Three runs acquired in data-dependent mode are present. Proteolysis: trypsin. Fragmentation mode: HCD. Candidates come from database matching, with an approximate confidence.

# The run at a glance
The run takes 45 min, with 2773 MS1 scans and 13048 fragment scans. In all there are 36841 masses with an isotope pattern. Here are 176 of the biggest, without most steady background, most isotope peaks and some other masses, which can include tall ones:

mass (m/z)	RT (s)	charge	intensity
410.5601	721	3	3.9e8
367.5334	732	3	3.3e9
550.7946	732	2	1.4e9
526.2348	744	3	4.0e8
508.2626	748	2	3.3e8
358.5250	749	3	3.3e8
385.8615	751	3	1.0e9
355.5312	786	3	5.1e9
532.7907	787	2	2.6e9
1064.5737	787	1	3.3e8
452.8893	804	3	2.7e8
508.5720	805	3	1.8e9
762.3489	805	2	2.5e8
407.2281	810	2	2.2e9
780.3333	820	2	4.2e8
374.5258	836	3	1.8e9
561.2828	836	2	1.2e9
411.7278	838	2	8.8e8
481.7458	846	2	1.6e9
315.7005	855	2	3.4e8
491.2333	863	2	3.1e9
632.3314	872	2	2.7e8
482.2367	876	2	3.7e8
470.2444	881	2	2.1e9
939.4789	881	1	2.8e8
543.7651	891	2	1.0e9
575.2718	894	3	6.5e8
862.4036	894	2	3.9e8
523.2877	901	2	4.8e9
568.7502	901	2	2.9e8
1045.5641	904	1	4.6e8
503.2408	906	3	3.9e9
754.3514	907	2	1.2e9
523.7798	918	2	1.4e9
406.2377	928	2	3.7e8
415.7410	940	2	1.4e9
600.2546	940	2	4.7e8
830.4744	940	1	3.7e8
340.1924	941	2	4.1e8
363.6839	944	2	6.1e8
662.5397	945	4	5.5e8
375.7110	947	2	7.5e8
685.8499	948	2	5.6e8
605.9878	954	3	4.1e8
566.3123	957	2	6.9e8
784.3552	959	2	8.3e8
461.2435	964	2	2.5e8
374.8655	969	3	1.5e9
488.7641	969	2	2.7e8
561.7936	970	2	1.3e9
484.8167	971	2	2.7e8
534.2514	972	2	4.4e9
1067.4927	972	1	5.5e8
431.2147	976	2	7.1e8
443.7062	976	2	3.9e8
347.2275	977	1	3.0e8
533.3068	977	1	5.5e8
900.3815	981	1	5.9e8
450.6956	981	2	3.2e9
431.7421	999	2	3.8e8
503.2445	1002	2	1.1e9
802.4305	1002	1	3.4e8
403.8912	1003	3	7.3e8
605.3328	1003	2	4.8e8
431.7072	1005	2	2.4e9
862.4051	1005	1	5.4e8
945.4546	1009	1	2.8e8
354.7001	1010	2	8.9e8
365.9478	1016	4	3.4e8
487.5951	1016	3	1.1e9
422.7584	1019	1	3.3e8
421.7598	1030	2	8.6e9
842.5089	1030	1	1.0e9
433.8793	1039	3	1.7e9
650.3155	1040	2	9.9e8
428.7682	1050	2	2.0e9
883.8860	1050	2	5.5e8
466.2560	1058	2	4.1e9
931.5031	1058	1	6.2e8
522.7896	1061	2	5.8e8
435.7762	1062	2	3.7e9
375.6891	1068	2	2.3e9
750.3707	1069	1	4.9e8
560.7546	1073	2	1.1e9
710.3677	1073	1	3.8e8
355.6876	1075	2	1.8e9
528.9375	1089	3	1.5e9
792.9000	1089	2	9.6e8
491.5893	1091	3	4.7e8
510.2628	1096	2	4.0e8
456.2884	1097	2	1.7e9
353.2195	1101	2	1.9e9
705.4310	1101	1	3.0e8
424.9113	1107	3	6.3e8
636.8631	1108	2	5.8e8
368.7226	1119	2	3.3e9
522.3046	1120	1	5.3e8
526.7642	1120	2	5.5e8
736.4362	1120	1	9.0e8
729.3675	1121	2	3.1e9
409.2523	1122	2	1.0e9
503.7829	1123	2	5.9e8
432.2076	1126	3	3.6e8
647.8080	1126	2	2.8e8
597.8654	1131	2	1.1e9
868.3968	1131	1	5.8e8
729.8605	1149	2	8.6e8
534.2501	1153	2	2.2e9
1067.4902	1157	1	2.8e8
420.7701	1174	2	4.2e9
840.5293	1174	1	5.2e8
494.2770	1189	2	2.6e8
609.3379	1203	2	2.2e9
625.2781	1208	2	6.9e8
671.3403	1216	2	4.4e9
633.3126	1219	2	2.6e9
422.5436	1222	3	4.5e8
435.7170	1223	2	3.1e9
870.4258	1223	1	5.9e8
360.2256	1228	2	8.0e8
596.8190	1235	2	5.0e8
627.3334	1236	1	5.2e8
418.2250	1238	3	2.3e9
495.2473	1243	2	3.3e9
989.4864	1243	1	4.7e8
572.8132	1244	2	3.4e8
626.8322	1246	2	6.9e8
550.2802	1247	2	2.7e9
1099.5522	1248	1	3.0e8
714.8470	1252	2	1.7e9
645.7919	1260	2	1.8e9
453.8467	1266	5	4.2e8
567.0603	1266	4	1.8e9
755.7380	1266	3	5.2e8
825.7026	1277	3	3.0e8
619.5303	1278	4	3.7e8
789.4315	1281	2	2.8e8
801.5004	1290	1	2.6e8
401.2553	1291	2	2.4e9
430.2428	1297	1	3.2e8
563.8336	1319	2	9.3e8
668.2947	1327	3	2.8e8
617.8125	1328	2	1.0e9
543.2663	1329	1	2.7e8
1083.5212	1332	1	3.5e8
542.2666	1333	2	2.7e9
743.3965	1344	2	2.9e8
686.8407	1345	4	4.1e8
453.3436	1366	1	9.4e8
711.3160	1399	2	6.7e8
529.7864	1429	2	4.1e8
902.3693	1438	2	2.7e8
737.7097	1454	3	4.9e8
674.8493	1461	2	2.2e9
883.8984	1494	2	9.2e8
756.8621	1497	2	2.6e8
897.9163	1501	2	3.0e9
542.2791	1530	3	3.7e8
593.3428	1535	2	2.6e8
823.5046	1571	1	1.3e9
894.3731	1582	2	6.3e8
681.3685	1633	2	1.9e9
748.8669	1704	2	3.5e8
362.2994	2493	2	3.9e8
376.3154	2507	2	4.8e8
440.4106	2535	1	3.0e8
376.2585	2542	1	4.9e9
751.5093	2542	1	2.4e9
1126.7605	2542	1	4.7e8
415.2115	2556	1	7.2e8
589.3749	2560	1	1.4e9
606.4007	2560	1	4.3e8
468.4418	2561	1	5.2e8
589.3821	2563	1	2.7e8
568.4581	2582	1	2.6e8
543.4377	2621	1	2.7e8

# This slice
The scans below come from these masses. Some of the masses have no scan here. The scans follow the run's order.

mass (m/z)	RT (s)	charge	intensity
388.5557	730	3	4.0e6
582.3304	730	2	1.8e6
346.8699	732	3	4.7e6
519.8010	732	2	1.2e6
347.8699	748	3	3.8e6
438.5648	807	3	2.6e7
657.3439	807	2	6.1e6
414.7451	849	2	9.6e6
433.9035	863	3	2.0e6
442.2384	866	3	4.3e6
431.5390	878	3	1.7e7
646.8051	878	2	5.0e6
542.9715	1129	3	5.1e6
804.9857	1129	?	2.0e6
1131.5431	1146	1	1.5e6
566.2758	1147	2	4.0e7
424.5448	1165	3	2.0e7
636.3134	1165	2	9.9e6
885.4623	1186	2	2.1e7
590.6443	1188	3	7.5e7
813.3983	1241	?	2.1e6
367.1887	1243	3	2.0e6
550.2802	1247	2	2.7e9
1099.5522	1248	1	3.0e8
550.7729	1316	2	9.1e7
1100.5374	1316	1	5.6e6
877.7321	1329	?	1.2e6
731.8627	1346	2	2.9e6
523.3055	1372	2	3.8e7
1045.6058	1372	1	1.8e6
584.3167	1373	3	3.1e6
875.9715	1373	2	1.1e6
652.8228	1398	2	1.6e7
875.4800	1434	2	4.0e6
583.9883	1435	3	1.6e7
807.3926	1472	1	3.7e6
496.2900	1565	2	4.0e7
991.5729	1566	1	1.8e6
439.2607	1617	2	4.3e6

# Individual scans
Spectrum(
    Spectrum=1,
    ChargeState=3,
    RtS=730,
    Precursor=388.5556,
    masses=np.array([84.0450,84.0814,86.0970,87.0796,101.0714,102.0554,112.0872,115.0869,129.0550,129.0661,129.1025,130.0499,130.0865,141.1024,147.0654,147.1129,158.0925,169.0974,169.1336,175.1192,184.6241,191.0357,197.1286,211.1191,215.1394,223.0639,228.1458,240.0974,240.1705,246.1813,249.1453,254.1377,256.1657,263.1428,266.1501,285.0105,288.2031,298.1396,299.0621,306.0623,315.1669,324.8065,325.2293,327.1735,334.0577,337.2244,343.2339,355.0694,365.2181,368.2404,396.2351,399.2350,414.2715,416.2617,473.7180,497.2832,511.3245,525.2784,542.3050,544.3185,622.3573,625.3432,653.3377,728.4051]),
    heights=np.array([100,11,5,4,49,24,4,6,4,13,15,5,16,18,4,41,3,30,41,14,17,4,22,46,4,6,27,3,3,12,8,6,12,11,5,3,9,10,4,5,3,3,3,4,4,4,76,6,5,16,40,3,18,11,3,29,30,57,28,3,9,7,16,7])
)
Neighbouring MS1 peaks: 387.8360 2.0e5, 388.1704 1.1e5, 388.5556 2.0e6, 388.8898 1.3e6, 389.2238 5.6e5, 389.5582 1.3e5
Match: ARPAEQPAPVK
Estimated probability: 99%
Other contenders: none
Peak annotations:
ion	m/z
imm E-H2O	84.0450
imm K-NH3	84.0814
imm Q	101.0714
imm E	102.0554
imm R-NH3	112.0872
y1-H2O	129.1025
y1-NH3	130.0865
int. PA-CO	141.1024
y1	147.1129
int. PA	169.0974
int. PV-CO	169.1336
int. PV	197.1286
b2-NH3	211.1191
b2	228.1458
y2	246.1813
b5-H2O^2	254.1377
y5^2	256.1657
b5^2	263.1428
int. PAP	266.1501
int. PAE	298.1396
b6^2	327.1735
y3	343.2339
int. PAPV	365.2181
a4	368.2404
b4	396.2351
y4	414.2715
a5	497.2832
y5	511.3245
b5	525.2784
y6-NH3	622.3573
a6	625.3432
b6	653.3377

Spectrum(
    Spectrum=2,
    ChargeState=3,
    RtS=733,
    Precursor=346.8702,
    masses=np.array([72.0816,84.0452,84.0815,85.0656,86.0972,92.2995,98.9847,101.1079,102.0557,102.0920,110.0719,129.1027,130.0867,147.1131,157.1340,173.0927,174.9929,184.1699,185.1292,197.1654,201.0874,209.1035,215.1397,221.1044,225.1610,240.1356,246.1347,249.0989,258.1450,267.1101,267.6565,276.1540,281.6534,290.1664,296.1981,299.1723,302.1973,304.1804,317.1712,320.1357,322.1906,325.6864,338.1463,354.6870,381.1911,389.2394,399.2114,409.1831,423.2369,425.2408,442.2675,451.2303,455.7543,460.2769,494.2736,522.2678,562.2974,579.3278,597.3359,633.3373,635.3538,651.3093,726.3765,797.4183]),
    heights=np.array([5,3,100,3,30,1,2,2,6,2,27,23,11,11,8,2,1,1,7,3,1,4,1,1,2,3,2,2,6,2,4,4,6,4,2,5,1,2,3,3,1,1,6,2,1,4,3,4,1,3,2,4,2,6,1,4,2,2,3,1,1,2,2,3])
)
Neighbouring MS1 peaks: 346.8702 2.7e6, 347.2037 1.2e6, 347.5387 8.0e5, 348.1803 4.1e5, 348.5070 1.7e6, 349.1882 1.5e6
Match: KLAEHALEK
Estimated probability: 99%
Other contenders: none
Peak annotations:
ion	m/z
imm E-H2O	84.0452
imm K-NH3	84.0815
imm L/I	86.0972
a1	101.1079
imm E	102.0557
imm H	110.0719
y1-H2O	129.1027
y1-NH3	130.0867
y1	147.1131
int. LA-CO	157.1340
int. AE-CO	173.0927
int. LA	185.1292
int. AE	201.0874
int. HA	209.1035
b2-NH3	225.1610
int. EH-H2O	249.0989
y2-H2O	258.1450
int. EH	267.1101
y2	276.1540
b5-NH3^2	281.6534
b5^2	290.1664
b3-NH3	296.1981
y5^2	299.1723
b6-NH3^2	317.1712
int. AEH-H2O	320.1357
int. HAL	322.1906
b6^2	325.6864
int. AEH	338.1463
y6-H2O^2	354.6870
y3	389.2394
y7^2	399.2114
int. AEHA	409.1831
b4-NH3	425.2408
b4	442.2675
int. LAEH	451.2303
y8^2	455.7543
y4	460.2769
b5-NH3	562.2974
b5	579.3278
y5	597.3359
b6-NH3	633.3373
y6	726.3765
y7	797.4183

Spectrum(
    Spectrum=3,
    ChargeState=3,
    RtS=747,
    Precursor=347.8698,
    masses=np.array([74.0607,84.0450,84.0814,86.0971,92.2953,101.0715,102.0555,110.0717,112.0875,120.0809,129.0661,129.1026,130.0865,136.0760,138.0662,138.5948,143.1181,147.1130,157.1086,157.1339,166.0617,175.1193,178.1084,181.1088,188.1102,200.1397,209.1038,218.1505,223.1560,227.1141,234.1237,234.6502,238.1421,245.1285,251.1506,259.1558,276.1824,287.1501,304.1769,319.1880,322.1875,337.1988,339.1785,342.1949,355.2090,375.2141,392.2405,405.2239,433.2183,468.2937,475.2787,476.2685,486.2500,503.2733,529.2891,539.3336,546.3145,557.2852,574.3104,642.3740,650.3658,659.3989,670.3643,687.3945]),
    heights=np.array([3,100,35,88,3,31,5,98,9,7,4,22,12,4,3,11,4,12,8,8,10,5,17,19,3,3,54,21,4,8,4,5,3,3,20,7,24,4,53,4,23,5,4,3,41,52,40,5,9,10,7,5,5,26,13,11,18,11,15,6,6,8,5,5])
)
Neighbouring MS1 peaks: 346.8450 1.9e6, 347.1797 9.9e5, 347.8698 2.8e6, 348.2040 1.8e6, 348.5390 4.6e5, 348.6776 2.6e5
Match: RFAQAIHAK
Estimated probability: 99%
Other contenders: none
Peak annotations:
ion	m/z
y1^2	74.0607
imm Q-NH3	84.0450
imm K-NH3	84.0814
imm L/I	86.0971
imm Q	101.0715
imm H	110.0717
imm R-NH3	112.0875
imm F	120.0809
y1-H2O	129.1026
y1-NH3	130.0865
y1	147.1130
y3^2	178.1084
int. HA-CO	181.1088
b3^2	188.1102
y2-H2O	200.1397
int. HA	209.1038
y2	218.1505
int. IH-CO	223.1560
y4^2	234.6502
int. IH	251.1506
a2	276.1824
b2-NH3	287.1501
b2	304.1769
int. AIH	322.1875
y3-H2O	337.1988
p-NH3^3	342.1949
y3	355.2090
b3	375.2141
y4	468.2937
a4	475.2787
b4-NH3	486.2500
b4	503.2733
y5	539.3336
a5	546.3145
b5-NH3	557.2852
b5	574.3104
y6-NH3	650.3658
a6	659.3989
b6-NH3	670.3643
b6	687.3945

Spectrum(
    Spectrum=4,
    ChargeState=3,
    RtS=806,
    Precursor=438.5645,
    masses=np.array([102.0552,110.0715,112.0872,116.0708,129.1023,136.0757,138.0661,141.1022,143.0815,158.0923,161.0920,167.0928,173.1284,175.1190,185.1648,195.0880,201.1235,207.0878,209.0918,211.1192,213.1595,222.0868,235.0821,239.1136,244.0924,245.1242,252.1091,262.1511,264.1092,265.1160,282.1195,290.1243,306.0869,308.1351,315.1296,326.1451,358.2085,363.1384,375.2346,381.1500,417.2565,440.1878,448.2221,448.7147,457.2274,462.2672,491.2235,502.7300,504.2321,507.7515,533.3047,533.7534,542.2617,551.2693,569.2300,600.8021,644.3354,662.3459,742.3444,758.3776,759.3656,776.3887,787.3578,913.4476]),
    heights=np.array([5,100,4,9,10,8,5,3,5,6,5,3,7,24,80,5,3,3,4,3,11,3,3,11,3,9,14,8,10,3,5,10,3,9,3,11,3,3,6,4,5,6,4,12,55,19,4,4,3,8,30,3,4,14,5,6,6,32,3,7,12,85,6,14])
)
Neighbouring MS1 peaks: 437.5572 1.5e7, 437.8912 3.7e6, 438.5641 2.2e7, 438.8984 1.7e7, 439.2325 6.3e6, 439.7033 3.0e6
Match: LVSTHNEASLSR
Estimated probability: 99%
Other contenders: none
Peak annotations:
ion	m/z
imm E	102.0552
imm H	110.0715
imm R-NH3	112.0872
y1-NH3	158.0923
int. SL-CO	173.1284
y1	175.1190
a2	185.1648
int. SL	201.1235
int. TH-CO	211.1192
b2	213.1595
int. TH	239.1136
int. NE	244.0924
y2-NH3	245.1242
int. HN	252.1091
y2	262.1511
int. STH-H2O	308.1351
int. NEA	315.1296
int. STH	326.1451
y3-NH3	358.2085
int. HNE-H2O	363.1384
y3	375.2346
int. HNE	381.1500
int. STHN	440.1878
y8-H2O^2	448.2221
y8-NH3^2	448.7147
y8^2	457.2274
y4	462.2672
y9^2	507.7515
y5	533.3047
y10-H2O^2	542.2617
y10^2	551.2693
y11^2	600.8021
y6-H2O	644.3354
y6	662.3459
y7-H2O	758.3776
y7-NH3	759.3656
y7	776.3887
y8	913.4476

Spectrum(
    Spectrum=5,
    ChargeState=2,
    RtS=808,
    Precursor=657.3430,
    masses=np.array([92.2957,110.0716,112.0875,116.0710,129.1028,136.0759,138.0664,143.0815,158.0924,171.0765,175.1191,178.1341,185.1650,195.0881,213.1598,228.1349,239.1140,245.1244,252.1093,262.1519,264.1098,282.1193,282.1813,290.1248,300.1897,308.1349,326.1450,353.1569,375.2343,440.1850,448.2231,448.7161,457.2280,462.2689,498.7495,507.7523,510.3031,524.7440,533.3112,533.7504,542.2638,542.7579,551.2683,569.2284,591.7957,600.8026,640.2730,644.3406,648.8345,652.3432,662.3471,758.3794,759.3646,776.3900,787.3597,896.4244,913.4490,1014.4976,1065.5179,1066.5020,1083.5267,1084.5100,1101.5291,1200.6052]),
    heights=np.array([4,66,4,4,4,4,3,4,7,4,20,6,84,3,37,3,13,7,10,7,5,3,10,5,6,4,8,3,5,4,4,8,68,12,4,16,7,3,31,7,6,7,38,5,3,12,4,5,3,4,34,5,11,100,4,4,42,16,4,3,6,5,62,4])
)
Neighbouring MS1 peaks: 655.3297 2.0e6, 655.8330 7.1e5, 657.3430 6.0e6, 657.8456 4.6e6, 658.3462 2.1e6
Same neutral mass as scan 4, in a different charge state and at about the same time. Shared peaks include that scan's y4, y6, y7, y8, y8^2, y9^2, y10^2 and y11^2.
Match: LVSTHNEASLSR
Estimated probability: 99%
Other contenders: none
Peak annotations:
ion	m/z
imm H	110.0716
imm R-NH3	112.0875
y1-NH3	158.0924
y1	175.1191
a2	185.1650
b2	213.1598
int. TH	239.1140
y2-NH3	245.1244
int. HN	252.1093
y2	262.1519
b3-H2O	282.1813
b3	300.1897
int. STH-H2O	308.1349
int. STH	326.1450
int. THN	353.1569
y3	375.2343
y8-H2O^2	448.2231
y8-NH3^2	448.7161
y8^2	457.2280
y4	462.2689
y9-H2O^2	498.7495
y9^2	507.7523
y10-H2O^2	542.2638
y10-NH3^2	542.7579
y10^2	551.2683
y11-H2O^2	591.7957
y11^2	600.8026
y6-H2O	644.3406
p-NH3^2	648.8345
b6	652.3432
y6	662.3471
y7-H2O	758.3794
y7-NH3	759.3646
y7	776.3900
y8-NH3	896.4244
y8	913.4490
y9	1014.4976
y10-H2O	1083.5267
y10-NH3	1084.5100
y10	1101.5291
y11	1200.6052

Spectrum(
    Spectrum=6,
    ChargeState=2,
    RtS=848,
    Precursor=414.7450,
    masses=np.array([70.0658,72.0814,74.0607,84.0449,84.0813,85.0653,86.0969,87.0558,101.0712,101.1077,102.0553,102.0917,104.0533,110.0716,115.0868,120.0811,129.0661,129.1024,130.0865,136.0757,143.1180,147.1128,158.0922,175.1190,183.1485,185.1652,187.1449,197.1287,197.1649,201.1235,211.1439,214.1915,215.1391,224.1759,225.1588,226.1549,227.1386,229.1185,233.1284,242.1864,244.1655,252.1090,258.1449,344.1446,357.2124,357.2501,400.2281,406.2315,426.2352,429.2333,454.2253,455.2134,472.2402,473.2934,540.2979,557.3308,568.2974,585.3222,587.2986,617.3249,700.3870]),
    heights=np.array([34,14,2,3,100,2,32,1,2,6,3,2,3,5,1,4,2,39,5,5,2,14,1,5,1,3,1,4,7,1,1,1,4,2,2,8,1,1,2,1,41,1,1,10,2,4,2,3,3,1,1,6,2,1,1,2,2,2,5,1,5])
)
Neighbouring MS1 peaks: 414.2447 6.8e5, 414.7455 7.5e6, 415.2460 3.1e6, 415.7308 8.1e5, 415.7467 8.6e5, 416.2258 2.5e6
Match: KLDDLPK
Estimated probability: 99%
Other contenders: none
Peak annotations:
ion	m/z
imm P	70.0658
imm K-NH3	84.0813
imm L/I	86.0969
a1	101.1077
y1-H2O	129.1024
y1-NH3	130.0865
y1	147.1128
int. LP-CO	183.1485
int. LD-CO	201.1235
int. LP	211.1439
a2	214.1915
b2-H2O	224.1759
b2-NH3	225.1588
y2-H2O	226.1549
y2-NH3	227.1386
int. LD	229.1185
b2	242.1864
y2	244.1655
int. LDD	344.1446
b3	357.2124
y3	357.2501
p-NH3^2	406.2315
b4-H2O	454.2253
b4-NH3	455.2134
b4	472.2402
a5	557.3308
b5-NH3	568.2974
b5	585.3222
y5	587.2986
y6	700.3870

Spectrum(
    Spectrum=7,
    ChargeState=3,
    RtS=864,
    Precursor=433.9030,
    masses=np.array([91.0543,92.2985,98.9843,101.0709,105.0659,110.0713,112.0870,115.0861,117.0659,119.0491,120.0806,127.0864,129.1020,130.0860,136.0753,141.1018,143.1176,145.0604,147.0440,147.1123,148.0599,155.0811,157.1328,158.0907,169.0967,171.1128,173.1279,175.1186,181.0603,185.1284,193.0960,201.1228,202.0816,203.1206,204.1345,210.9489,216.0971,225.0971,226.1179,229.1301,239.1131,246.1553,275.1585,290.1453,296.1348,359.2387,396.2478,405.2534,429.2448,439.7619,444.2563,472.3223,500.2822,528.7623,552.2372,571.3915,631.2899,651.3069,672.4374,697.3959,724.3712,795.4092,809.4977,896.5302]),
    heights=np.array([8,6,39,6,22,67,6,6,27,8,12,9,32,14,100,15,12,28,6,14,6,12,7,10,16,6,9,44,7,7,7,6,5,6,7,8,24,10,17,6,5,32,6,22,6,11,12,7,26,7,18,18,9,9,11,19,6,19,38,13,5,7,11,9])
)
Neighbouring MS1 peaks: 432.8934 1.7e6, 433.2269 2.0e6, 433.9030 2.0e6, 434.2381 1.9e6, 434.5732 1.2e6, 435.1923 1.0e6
Match: SGGTTSHTVILAR
Estimated probability: 90%
Other contenders: none
Peak annotations:
ion	m/z
imm H	110.0713
imm R-NH3	112.0870
a2	117.0659
b2	145.0604
y1-NH3	158.0907
y1	175.1186
b3	202.0816
int. GGT	216.0971
y2-NH3	229.1301
y2	246.1553
y3	359.2387
y7-H2O^2	396.2478
y7^2	405.2534
y8-H2O^2	439.7619
y4	472.3223
y5	571.3915
y6	672.4374
y7	809.4977
y8	896.5302

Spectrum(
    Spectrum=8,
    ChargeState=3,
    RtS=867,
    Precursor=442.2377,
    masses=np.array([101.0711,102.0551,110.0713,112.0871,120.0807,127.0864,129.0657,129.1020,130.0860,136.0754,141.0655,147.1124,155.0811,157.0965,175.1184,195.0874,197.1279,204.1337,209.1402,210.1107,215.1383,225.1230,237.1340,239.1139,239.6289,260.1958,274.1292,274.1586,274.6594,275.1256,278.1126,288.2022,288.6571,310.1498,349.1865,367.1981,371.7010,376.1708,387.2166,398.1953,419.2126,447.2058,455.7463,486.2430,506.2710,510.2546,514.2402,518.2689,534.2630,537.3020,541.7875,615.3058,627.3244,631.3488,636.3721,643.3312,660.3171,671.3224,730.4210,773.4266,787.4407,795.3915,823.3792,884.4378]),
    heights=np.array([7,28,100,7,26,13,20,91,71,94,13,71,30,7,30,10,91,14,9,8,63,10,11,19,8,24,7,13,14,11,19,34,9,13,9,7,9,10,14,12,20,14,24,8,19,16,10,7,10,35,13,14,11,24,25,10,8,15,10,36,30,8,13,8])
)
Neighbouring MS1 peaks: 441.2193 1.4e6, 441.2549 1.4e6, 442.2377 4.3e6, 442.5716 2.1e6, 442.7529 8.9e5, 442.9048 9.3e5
Match: ELATHHVGGYLK
Estimated probability: 99%
Other contenders: none
Peak annotations:
ion	m/z
a1	102.0551
imm H	110.0713
y1-H2O	129.1020
y1-NH3	130.0860
imm Y	136.0754
y1	147.1124
int. VG	157.0965
int. HV-CO	209.1402
a2	215.1383
b2-H2O	225.1230
int. HV	237.1340
int. TH	239.1139
y2	260.1958
int. HH	275.1256
int. GGY	278.1126
int. ATH	310.1498
int. THH	376.1708
y7^2	387.2166
int. ATHH	447.2058
y8^2	455.7463
y9^2	506.2710
b5-H2O	534.2630
y5	537.3020
y10^2	541.7875
y6	636.3721
b6-H2O	671.3224
y7	773.4266
b9-H2O	884.4378

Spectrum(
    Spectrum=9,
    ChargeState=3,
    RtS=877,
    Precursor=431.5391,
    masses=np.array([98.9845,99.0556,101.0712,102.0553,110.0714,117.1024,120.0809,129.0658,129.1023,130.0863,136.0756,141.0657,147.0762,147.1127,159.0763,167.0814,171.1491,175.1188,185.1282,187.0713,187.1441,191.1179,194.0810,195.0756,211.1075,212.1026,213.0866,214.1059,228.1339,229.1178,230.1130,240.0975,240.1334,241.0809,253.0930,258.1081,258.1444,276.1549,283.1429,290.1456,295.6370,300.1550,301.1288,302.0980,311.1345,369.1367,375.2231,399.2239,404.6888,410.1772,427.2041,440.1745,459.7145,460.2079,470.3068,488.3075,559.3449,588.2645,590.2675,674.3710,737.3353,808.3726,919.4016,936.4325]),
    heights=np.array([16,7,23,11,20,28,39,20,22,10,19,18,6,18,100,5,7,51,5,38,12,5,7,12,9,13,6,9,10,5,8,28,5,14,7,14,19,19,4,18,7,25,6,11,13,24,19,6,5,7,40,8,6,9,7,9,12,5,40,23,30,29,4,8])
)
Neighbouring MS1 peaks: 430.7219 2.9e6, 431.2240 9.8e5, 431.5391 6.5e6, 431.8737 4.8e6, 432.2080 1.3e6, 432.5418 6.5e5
Match: VQEQAFYHDR
Estimated probability: 99%
Other contenders: none
Peak annotations:
ion	m/z
imm Q	101.0712
imm E	102.0553
imm H	110.0714
imm F	120.0809
imm Y	136.0756
y1	175.1188
b2-NH3	211.1075
y3^2	214.1059
b2	228.1339
y2	290.1456
y4^2	295.6370
y6^2	404.6888
y3-NH3	410.1772
y3	427.2041
y7-H2O^2	459.7145
y7-NH3^2	460.2079
y9-H2O^2	588.2645
y4	590.2675
y5	737.3353
y6	808.3726
y7-NH3	919.4016
y7	936.4325

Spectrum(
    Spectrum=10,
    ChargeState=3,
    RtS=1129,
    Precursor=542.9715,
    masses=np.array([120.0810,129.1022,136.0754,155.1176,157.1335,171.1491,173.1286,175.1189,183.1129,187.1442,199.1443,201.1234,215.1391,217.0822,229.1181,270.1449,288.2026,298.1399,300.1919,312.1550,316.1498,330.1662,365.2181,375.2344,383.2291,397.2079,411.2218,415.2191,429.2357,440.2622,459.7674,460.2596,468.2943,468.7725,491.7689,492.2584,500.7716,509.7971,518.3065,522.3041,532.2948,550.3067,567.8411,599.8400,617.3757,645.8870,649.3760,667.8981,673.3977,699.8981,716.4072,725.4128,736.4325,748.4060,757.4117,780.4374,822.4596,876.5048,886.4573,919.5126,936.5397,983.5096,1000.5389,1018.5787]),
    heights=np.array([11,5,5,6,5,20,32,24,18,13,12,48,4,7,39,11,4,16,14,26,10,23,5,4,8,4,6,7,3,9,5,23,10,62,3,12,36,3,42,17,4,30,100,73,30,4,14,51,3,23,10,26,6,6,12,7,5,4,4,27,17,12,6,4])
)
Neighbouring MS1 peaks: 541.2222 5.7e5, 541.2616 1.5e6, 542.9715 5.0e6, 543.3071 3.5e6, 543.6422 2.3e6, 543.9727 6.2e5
Match: LDTVVVPTNRPM[Oxidation]IR
Estimated probability: 99%
Other contenders: none
Peak annotations:
ion	m/z
y1	175.1189
a2	201.1234
b2	229.1181
y2	288.2026
int. DTV-H2O	298.1399
int. TVV	300.1919
b3-H2O	312.1550
int. DTV	316.1498
b3	330.1662
b4-H2O	411.2218
int. DTVV	415.2191
b4	429.2357
y4-CH4SO	468.2943
y8-CH4SO^2	468.7725
y8-H2O^2	491.7689
y8-NH3^2	492.2584
y8^2	500.7716
y9-CH4SO^2	518.3065
y4	532.2948
y9^2	550.3067
y10-CH4SO^2	567.8411
y10^2	599.8400
y11-CH4SO^2	617.3757
y11^2	649.3760
y12-CH4SO^2	667.8981
y12^2	699.8981
y13-CH4SO^2	725.4128
y13-H2O^2	748.4060
y13^2	757.4117
y7-NH3	886.4573
y8-CH4SO	936.5397
y8-NH3	983.5096
y8	1000.5389

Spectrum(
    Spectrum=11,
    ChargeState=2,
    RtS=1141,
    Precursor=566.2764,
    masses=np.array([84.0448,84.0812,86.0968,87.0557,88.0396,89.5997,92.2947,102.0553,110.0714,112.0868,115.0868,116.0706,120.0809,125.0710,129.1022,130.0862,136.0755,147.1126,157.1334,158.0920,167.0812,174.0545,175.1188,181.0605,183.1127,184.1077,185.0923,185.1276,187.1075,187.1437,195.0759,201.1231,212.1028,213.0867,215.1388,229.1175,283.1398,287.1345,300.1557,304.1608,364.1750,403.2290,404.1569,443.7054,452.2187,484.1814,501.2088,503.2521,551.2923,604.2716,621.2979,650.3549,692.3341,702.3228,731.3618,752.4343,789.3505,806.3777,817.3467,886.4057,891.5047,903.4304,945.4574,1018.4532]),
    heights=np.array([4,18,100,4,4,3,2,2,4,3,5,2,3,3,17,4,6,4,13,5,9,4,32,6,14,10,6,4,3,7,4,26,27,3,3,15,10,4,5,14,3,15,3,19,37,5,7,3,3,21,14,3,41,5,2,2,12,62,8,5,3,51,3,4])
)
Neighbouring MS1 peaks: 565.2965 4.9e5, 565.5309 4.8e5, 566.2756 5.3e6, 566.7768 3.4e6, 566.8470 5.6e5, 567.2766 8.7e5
Match: IDPNAW[Dioxidation]VER
Estimated probability: 90%
Other contenders: none
Peak annotations:
ion	m/z
imm E-H2O	84.0448
imm L/I	86.0968
imm N	87.0557
imm D	88.0396
imm E	102.0553
imm R-NH3	112.0868
y1-NH3	158.0920
y1	175.1188
int. PN-CO	184.1077
int. DP-CO	185.0923
a2	201.1231
int. PN	212.1028
int. DP	213.0867
b2	229.1175
int. PNA	283.1398
y2-NH3	287.1345
y2	304.1608
y3	403.2290
int. NAW[Dioxidation]	404.1569
y7-NH3^2	443.7054
y7^2	452.2187
int. PNAW[Dioxidation]	501.2088
y4-NH3	604.2716
y4	621.2979
y5	692.3341
y6-NH3	789.3505
y6	806.3777
y7-NH3	886.4057
y7	903.4304
y8	1018.4532

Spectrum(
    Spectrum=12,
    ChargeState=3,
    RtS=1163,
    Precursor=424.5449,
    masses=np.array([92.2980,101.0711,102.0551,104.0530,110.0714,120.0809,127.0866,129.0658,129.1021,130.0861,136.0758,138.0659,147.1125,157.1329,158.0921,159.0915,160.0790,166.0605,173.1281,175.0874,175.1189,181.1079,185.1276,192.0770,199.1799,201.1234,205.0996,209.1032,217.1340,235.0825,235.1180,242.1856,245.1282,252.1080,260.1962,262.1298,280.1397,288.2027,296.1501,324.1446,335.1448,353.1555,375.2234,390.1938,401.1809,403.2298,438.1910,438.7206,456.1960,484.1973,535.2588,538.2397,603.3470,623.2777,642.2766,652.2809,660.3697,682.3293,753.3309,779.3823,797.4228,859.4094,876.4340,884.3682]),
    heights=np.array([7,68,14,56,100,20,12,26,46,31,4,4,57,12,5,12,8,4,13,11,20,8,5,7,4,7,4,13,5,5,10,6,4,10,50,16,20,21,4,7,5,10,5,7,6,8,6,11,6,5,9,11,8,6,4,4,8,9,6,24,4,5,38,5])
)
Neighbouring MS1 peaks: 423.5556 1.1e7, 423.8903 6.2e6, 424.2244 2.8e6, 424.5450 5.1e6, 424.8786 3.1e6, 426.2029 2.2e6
Match: GAMTNHWVDIK
Estimated probability: 99%
Other contenders: none
Peak annotations:
ion	m/z
a2	101.0711
imm M	104.0530
imm H	110.0714
b2	129.0658
y1-H2O	129.1021
y1-NH3	130.0861
y1	147.1125
imm W	159.0915
y2-H2O	242.1856
int. NH	252.1080
y2	260.1962
int. HW-CO	296.1501
int. HW	324.1446
int. TNH-H2O	335.1448
int. TNH	353.1555
y3	375.2234
int. WVD	401.1809
int. NHW	438.1910
int. MTNH	484.1973
int. HWVD	538.2397
y5	660.3697
y6	797.4228

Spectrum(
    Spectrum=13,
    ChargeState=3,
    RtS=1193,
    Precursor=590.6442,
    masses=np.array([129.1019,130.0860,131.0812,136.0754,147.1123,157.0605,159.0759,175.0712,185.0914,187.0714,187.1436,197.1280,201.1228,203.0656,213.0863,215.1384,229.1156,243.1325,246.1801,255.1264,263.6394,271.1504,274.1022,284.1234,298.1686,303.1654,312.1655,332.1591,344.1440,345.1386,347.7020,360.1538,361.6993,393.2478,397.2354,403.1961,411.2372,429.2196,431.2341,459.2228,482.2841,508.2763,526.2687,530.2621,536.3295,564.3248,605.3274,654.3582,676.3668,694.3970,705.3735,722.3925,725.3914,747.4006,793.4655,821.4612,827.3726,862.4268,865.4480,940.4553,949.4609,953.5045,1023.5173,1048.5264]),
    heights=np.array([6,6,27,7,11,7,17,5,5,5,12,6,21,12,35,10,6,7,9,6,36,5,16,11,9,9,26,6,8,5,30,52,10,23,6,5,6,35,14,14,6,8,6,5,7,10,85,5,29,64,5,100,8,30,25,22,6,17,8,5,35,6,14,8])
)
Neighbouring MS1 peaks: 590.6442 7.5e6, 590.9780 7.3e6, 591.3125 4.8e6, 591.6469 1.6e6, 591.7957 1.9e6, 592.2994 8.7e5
Match: SANRPPVVSDAAPDFVK
Estimated probability: 99%
Other contenders: none
Peak annotations:
ion	m/z
y1-H2O	129.1019
y1-NH3	130.0860
a2	131.0812
y1	147.1123
b2	159.0759
int. SD-CO	175.0712
int. PD-CO	185.0914
int. DA	187.0714
y3^2	197.1280
int. SD	203.0656
int. PD	213.0863
y2	246.1801
b5-NH3^2	255.1264
b5^2	263.6394
int. NR	271.1504
int. SDA	274.1022
int. APD	284.1234
y5^2	303.1654
b6^2	312.1655
int. SDAA	345.1386
int. PDF	360.1538
b7^2	361.6993
y3	393.2478
b8^2	411.2372
b4	429.2196
int. PDFV	459.2228
y4	508.2763
b5	526.2687
y5	605.3274
y6	676.3668
a7	694.3970
b7	722.3925
y7	747.4006
a8	793.4655
b8	821.4612
y8	862.4268
y9	949.4609
b10	1023.5173
y10	1048.5264

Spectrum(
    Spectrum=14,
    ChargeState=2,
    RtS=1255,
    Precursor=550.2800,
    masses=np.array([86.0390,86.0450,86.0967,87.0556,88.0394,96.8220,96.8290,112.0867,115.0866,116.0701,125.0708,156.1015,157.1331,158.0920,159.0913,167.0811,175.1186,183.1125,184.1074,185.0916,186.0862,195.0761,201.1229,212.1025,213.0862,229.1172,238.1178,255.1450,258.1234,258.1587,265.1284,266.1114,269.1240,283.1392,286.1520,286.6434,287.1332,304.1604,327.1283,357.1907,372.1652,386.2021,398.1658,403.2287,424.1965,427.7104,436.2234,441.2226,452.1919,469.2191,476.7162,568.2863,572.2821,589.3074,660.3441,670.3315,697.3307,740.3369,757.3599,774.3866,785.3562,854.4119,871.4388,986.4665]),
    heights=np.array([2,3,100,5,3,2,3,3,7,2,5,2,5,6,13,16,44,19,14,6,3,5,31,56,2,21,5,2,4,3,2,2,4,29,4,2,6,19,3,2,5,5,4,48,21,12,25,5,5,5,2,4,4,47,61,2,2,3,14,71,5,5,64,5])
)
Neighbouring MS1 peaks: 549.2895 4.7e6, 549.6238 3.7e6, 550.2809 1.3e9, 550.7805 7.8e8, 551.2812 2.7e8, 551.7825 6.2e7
Compared with scan 11, this peptide measures about 31.99 Da lighter. The peaks in common include that scan's b2, y1, y2 and y3. Moved by the same mass, divided by the ion's charge: scan 11's y4 to 589.3074, y5 to 660.3441, y6 to 774.3866, y7 to 871.4388, y7^2 to 436.2234.
Match: IDPNAWVER
Estimated probability: 99%
Other contenders: none
Peak annotations:
ion	m/z
imm L/I	86.0967
imm N	87.0556
imm D	88.0394
imm R-NH3	112.0867
y1-NH3	158.0920
imm W	159.0913
y1	175.1186
int. PN-CO	184.1074
int. DP-CO	185.0916
int. NA	186.0862
a2	201.1229
int. PN	212.1025
int. DP	213.0862
b2	229.1172
int. AW	258.1234
int. PNA	283.1392
y2-H2O	286.1520
y4-NH3^2	286.6434
y2-NH3	287.1332
y2	304.1604
int. DPN	327.1283
int. AWV	357.1907
int. NAW	372.1652
y3-NH3	386.2021
int. DPNA	398.1658
y3	403.2287
y7-NH3^2	427.7104
y7^2	436.2234
int. PNAW	469.2191
int. PNAWV	568.2863
y4-NH3	572.2821
y4	589.3074
y5	660.3441
b6	697.3307
y6-NH3	757.3599
y6	774.3866
y7-NH3	854.4119
y7	871.4388
y8	986.4665

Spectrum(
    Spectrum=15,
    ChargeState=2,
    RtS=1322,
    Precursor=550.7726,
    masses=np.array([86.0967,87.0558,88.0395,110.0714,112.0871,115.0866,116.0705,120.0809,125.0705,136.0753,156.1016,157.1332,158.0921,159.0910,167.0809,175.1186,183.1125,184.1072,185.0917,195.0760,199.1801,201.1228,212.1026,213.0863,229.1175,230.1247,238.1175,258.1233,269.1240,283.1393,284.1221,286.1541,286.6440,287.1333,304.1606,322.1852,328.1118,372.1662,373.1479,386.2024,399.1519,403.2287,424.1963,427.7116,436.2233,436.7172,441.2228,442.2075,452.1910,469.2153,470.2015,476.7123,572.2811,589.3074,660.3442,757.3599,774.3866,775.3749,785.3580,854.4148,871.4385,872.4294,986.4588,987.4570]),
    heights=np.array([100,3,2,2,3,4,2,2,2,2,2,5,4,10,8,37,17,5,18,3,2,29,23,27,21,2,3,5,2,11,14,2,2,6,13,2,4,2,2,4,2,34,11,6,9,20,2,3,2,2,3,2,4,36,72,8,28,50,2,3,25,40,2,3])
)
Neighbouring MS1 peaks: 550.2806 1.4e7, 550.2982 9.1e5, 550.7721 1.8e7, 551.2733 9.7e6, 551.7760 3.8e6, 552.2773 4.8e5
Against scan 14, this peptide measures about 0.99 Da heavier. The peaks in common include scan 14's b2, y1, y2, y3, y4 and y5. Shifted by that mass, divided by the ion's charge: scan 14's y6 to 775.3749, y7 to 872.4294, y7^2 to 436.7172, y8 to 987.4570.
Match: IDPN[Deamidated]AWVER
Estimated probability: 95%
Other contenders: none
Peak annotations:
ion	m/z
imm L/I	86.0967
imm D	88.0395
imm R-NH3	112.0871
y1-NH3	158.0921
imm W	159.0910
y1	175.1186
int. DP-CO	185.0917
a2	201.1228
int. DP	213.0863
b2	229.1175
int. AW	258.1233
int. PN[Deamidated]A	284.1221
int. WV	286.1541
y4-NH3^2	286.6440
y2-NH3	287.1333
y2	304.1606
int. DPN[Deamidated]	328.1118
int. N[Deamidated]AW	373.1479
y3-NH3	386.2024
int. DPN[Deamidated]A	399.1519
y3	403.2287
y7-H2O^2	427.7116
y7^2	436.7172
int. PN[Deamidated]AW	470.2015
y4-NH3	572.2811
y4	589.3074
y5	660.3442
y6-H2O	757.3599
y6	775.3749
y7-H2O	854.4148
y7	872.4294
y8	987.4570

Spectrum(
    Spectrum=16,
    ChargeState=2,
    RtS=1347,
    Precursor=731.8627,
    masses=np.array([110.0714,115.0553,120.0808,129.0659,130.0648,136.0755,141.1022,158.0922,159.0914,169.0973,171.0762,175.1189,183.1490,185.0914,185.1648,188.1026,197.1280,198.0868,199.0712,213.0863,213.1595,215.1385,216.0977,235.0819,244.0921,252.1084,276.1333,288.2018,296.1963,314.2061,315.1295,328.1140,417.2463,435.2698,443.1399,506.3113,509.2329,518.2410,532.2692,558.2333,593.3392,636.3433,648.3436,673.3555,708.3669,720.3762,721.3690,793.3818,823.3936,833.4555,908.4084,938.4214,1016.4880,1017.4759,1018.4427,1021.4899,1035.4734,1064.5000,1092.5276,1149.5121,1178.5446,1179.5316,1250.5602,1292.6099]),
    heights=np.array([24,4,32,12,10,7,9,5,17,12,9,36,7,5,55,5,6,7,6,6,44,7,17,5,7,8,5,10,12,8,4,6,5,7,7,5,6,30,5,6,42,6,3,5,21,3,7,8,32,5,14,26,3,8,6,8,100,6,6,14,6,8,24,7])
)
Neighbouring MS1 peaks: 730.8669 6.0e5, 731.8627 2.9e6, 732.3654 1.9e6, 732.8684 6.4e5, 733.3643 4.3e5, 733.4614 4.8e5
Match: VLTNPDDDSAFLR
Estimated probability: 99%
Other contenders: none
Peak annotations:
ion	m/z
imm F	120.0808
y1-NH3	158.0922
y1	175.1189
int. PD-CO	185.0914
a2	185.1648
int. TN-CO	188.1026
int. LT-H2O	197.1280
int. TN-H2O	198.0868
int. PD	213.0863
b2	213.1595
int. LT	215.1385
int. TN	216.0977
y2	288.2018
b3-H2O	296.1963
b3	314.2061
int. PDD	328.1140
y3	435.2698
int. PDDD	443.1399
y4	506.3113
y9-H2O^2	509.2329
y9^2	518.2410
y5	593.3392
y6	708.3669
y7	823.3936
y8	938.4214
y9-NH3	1018.4427
y9	1035.4734
y10	1149.5121
y11	1250.5602

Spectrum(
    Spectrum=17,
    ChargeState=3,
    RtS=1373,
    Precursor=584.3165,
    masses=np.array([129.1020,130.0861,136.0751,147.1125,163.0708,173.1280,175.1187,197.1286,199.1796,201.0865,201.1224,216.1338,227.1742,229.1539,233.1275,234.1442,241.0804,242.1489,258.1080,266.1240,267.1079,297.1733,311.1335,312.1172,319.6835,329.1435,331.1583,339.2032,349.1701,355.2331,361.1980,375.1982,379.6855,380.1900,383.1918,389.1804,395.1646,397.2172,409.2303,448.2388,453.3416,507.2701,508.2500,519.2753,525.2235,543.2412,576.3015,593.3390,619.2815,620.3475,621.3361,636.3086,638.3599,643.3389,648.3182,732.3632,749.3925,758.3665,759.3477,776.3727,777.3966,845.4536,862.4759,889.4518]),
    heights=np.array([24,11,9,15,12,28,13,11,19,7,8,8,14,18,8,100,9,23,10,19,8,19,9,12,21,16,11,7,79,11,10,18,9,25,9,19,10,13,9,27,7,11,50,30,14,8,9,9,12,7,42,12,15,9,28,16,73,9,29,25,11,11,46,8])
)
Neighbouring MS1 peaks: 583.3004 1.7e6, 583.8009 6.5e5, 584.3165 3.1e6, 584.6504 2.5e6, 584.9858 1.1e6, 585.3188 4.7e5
Match: LEHQLQLLQEAVN[Deamidated]SK
Estimated probability: 99%
Other contenders: none
Peak annotations:
ion	m/z
y1-H2O	129.1020
y1-NH3	130.0861
y1	147.1125
int. LL-CO	199.1796
int. EA	201.0865
y2-H2O	216.1338
int. LL	227.1742
y2	234.1442
int. QL	242.1489
int. QE	258.1080
int. HQ	266.1240
int. EH	267.1079
int. QEA-H2O	311.1335
int. QEA	329.1435
y3-H2O	331.1583
y3	349.1701
int. LQL	355.2331
b6^2	375.1982
y7-H2O^2	379.6855
b3	380.1900
int. EHQ	395.1646
y4	448.2388
b4	508.2500
y5	519.2753
a5	593.3390
b5	621.3361
y6	648.3182
b6-NH3	732.3632
b6	749.3925
y7-H2O	758.3665
y7-NH3	759.3477
y7	776.3727
b7-NH3	845.4536
b7	862.4759
y8	889.4518

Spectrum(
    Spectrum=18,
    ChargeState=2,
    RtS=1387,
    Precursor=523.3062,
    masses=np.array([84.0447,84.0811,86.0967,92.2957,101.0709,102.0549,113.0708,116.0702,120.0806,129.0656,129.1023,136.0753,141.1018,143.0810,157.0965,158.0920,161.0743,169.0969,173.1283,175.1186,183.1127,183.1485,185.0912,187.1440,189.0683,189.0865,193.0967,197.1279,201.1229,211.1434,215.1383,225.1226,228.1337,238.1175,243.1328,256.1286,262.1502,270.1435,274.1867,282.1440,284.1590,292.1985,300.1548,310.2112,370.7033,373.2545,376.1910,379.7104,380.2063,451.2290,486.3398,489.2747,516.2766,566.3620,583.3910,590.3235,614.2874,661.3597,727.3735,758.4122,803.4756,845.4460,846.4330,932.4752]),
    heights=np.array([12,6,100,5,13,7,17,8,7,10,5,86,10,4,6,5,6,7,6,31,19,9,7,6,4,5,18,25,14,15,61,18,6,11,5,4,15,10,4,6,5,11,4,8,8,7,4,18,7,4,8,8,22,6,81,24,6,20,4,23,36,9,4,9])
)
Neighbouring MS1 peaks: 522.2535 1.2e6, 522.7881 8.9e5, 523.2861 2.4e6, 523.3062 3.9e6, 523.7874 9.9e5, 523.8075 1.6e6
Match: EIGYPLVVR
Estimated probability: 99%
Other contenders: none
Peak annotations:
ion	m/z
imm E-H2O	84.0447
imm L/I	86.0967
a1	102.0549
imm Y	136.0753
y1-NH3	158.0920
y1	175.1186
int. PL-CO	183.1485
int. PL	211.1434
a2	215.1383
b2-H2O	225.1226
b2	243.1328
y2	274.1867
b3-H2O	282.1440
y5^2	292.1985
b3	300.1548
int. PLV	310.2112
y3	373.2545
y4	486.3398
y5-NH3	566.3620
y5	583.3910
y7	803.4756

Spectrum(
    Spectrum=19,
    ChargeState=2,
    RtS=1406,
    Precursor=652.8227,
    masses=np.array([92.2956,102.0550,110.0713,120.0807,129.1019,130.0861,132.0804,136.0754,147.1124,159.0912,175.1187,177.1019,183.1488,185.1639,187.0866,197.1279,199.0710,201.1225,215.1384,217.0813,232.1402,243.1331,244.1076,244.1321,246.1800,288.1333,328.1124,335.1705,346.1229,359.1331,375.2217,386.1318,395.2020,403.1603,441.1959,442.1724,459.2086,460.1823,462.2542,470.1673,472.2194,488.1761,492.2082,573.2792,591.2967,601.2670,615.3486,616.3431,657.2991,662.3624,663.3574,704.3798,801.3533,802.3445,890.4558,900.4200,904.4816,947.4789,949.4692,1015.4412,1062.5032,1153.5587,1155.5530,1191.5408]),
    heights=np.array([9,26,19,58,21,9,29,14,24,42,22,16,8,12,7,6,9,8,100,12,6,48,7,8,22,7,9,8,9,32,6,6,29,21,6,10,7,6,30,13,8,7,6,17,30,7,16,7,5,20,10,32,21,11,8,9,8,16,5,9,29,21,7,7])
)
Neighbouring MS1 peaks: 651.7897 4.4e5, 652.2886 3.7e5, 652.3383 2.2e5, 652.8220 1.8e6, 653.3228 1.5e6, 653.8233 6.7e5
Match: LEDGWIESEVK
Estimated probability: 99%
Other contenders: none
Peak annotations:
ion	m/z
imm E	102.0550
y1-H2O	129.1019
y1-NH3	130.0861
y1	147.1124
imm W	159.0912
int. ES-H2O	199.0710
a2	215.1384
int. ES	217.0813
b2	243.1331
int. GW	244.1076
y2	246.1800
int. ESE-H2O	328.1124
int. ESE	346.1229
int. DGW	359.1331
y3	375.2217
int. IESE	459.2086
y4	462.2542
int. DGWI	472.2194
int. EDGW	488.1761
y5	591.2967
y6	704.3798
y7	890.4558
y8	947.4789
y9	1062.5032
y10	1191.5408

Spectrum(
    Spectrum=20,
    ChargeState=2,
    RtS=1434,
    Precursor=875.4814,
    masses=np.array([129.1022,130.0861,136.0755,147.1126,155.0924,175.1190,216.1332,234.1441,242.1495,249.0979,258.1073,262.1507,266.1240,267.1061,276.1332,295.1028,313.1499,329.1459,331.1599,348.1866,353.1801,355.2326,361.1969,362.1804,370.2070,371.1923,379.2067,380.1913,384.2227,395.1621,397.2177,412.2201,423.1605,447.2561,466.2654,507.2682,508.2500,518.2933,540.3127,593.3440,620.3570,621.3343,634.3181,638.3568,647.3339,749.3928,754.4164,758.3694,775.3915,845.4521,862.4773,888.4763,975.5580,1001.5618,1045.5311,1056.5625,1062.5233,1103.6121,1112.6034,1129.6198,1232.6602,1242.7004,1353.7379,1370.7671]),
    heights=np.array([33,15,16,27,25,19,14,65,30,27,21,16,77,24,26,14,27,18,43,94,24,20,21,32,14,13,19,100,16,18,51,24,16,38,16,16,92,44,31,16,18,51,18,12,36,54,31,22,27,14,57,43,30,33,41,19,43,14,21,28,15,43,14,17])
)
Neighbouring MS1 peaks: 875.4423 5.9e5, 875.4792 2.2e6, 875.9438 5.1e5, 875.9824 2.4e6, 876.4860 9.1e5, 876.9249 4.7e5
Relative to scan 17, this peptide measures about 0.98 Da lighter. The peaks in common include that scan's b3, b4, b5, b6, b7, y1 and y2. Shifted by that mass: that scan's y3 to 348.1866, y4 to 447.2561, y5 to 518.2933, y6 to 647.3339, y7 to 775.3915.
Match: LEHQLQLLQEAVNSK
Estimated probability: 99%
Other contenders: none
Peak annotations:
ion	m/z
y1-H2O	129.1022
y1-NH3	130.0861
y1	147.1126
y2-H2O	216.1332
y2	234.1441
int. QL	242.1495
int. EH-H2O	249.0979
int. QE	258.1073
int. HQ	266.1240
int. EH	267.1061
int. QEA	329.1459
y3-NH3	331.1599
y3	348.1866
int. LQE-H2O	353.1801
int. LQL	355.2326
b3-H2O	362.1804
int. QLQ	370.2070
int. LQE	371.1923
int. HQL	379.2067
b3	380.1913
y4	447.2561
int. HQLQ	507.2682
b4	508.2500
y5	518.2933
b5	621.3343
y6	647.3339
b6	749.3928
y13^2	754.4164
y7-NH3	758.3694
y7	775.3915
b7-NH3	845.4521
b7	862.4773
y8	888.4763
b8	975.5580
y9	1001.5618
b9	1103.6121
y10	1129.6198
b10	1232.6602
y11	1242.7004
y12-NH3	1353.7379
y12	1370.7671

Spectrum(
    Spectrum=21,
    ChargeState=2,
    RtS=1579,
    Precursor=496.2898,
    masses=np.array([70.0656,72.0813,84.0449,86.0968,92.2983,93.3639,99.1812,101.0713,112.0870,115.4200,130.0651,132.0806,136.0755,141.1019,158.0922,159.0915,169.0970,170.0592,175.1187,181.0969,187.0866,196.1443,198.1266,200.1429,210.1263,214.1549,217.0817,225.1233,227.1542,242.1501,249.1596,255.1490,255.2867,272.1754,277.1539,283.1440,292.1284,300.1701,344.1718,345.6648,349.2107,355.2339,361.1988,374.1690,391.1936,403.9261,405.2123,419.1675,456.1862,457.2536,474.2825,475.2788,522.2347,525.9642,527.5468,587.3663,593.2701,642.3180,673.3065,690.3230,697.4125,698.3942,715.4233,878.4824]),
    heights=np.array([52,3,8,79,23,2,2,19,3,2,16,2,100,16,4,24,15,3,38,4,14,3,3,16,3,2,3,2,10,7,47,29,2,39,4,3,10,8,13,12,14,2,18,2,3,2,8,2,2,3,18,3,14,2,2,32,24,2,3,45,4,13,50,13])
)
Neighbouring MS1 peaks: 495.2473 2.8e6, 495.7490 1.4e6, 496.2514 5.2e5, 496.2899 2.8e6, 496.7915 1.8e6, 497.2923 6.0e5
Match: LYQLIWR
Estimated probability: 99%
Other contenders: none
Peak annotations:
ion	m/z
imm Q-NH3	84.0449
imm L/I	86.0968
imm Q	101.0713
imm R-NH3	112.0870
imm Y	136.0755
y1-NH3	158.0922
imm W	159.0915
y1	175.1187
int. QL-CO	214.1549
int. QL	242.1501
a2	249.1596
b2	277.1539
int. YQ	292.1284
y2-NH3	344.1718
int. QLI	355.2339
y2	361.1988
b3	405.2123
y3-NH3	457.2536
y3	474.2825
y4	587.3663
y5-NH3	698.3942
y5	715.4233
y6	878.4824
Probably mixed in: WLPAMSER [z=2] - b2 300.1701, y3 391.1936, y4 522.2347, y5 593.2701, y6 690.3230

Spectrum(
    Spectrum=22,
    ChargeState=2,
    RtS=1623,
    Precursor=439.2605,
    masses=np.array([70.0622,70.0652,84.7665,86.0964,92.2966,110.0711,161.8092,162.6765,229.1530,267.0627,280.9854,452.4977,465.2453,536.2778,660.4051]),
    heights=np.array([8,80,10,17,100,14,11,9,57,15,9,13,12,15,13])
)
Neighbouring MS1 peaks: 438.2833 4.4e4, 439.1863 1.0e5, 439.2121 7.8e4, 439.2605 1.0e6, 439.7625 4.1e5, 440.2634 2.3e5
Match: DLVHAIPL
Estimated probability: 70%
Other contenders: none
Peak annotations:
ion	m/z
imm P	70.0652
imm L/I	86.0964
imm H	110.0711
y2	229.1530
b4	465.2453
b5	536.2778

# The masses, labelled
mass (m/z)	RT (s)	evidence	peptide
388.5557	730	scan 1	ARPAEQPAPVK
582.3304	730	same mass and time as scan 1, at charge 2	ARPAEQPAPVK
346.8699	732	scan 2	KLAEHALEK
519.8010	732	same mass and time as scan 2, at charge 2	KLAEHALEK
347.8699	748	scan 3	RFAQAIHAK
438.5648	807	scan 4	LVSTHNEASLSR
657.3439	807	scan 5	LVSTHNEASLSR
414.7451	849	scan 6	KLDDLPK
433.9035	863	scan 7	SGGTTSHTVILAR
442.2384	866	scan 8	ELATHHVGGYLK
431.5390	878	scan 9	VQEQAFYHDR
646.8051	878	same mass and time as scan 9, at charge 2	VQEQAFYHDR
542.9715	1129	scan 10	LDTVVVPTNRPM[Oxidation]IR
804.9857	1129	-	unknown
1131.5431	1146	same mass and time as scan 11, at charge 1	IDPNAW[Dioxidation]VER
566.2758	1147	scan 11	IDPNAW[Dioxidation]VER
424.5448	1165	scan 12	GAMTNHWVDIK
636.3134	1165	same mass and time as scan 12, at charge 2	GAMTNHWVDIK
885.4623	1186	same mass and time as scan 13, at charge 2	SANRPPVVSDAAPDFVK
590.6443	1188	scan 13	SANRPPVVSDAAPDFVK
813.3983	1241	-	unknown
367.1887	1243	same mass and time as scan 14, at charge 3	IDPNAWVER
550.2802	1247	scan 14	IDPNAWVER
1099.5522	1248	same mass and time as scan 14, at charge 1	IDPNAWVER
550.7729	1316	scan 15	IDPN[Deamidated]AWVER
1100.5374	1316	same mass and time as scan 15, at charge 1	IDPN[Deamidated]AWVER
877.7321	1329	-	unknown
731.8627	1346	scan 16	VLTNPDDDSAFLR
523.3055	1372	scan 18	EIGYPLVVR
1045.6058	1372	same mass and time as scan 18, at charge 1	EIGYPLVVR
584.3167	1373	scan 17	LEHQLQLLQEAVN[Deamidated]SK
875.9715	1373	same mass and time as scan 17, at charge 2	LEHQLQLLQEAVN[Deamidated]SK
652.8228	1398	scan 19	LEDGWIESEVK
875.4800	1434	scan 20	LEHQLQLLQEAVNSK
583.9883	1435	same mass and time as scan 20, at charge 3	LEHQLQLLQEAVNSK
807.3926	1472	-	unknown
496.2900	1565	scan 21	LYQLIWR
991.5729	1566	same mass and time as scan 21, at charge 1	LYQLIWR
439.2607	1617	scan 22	DLVHAIPL (uncertain)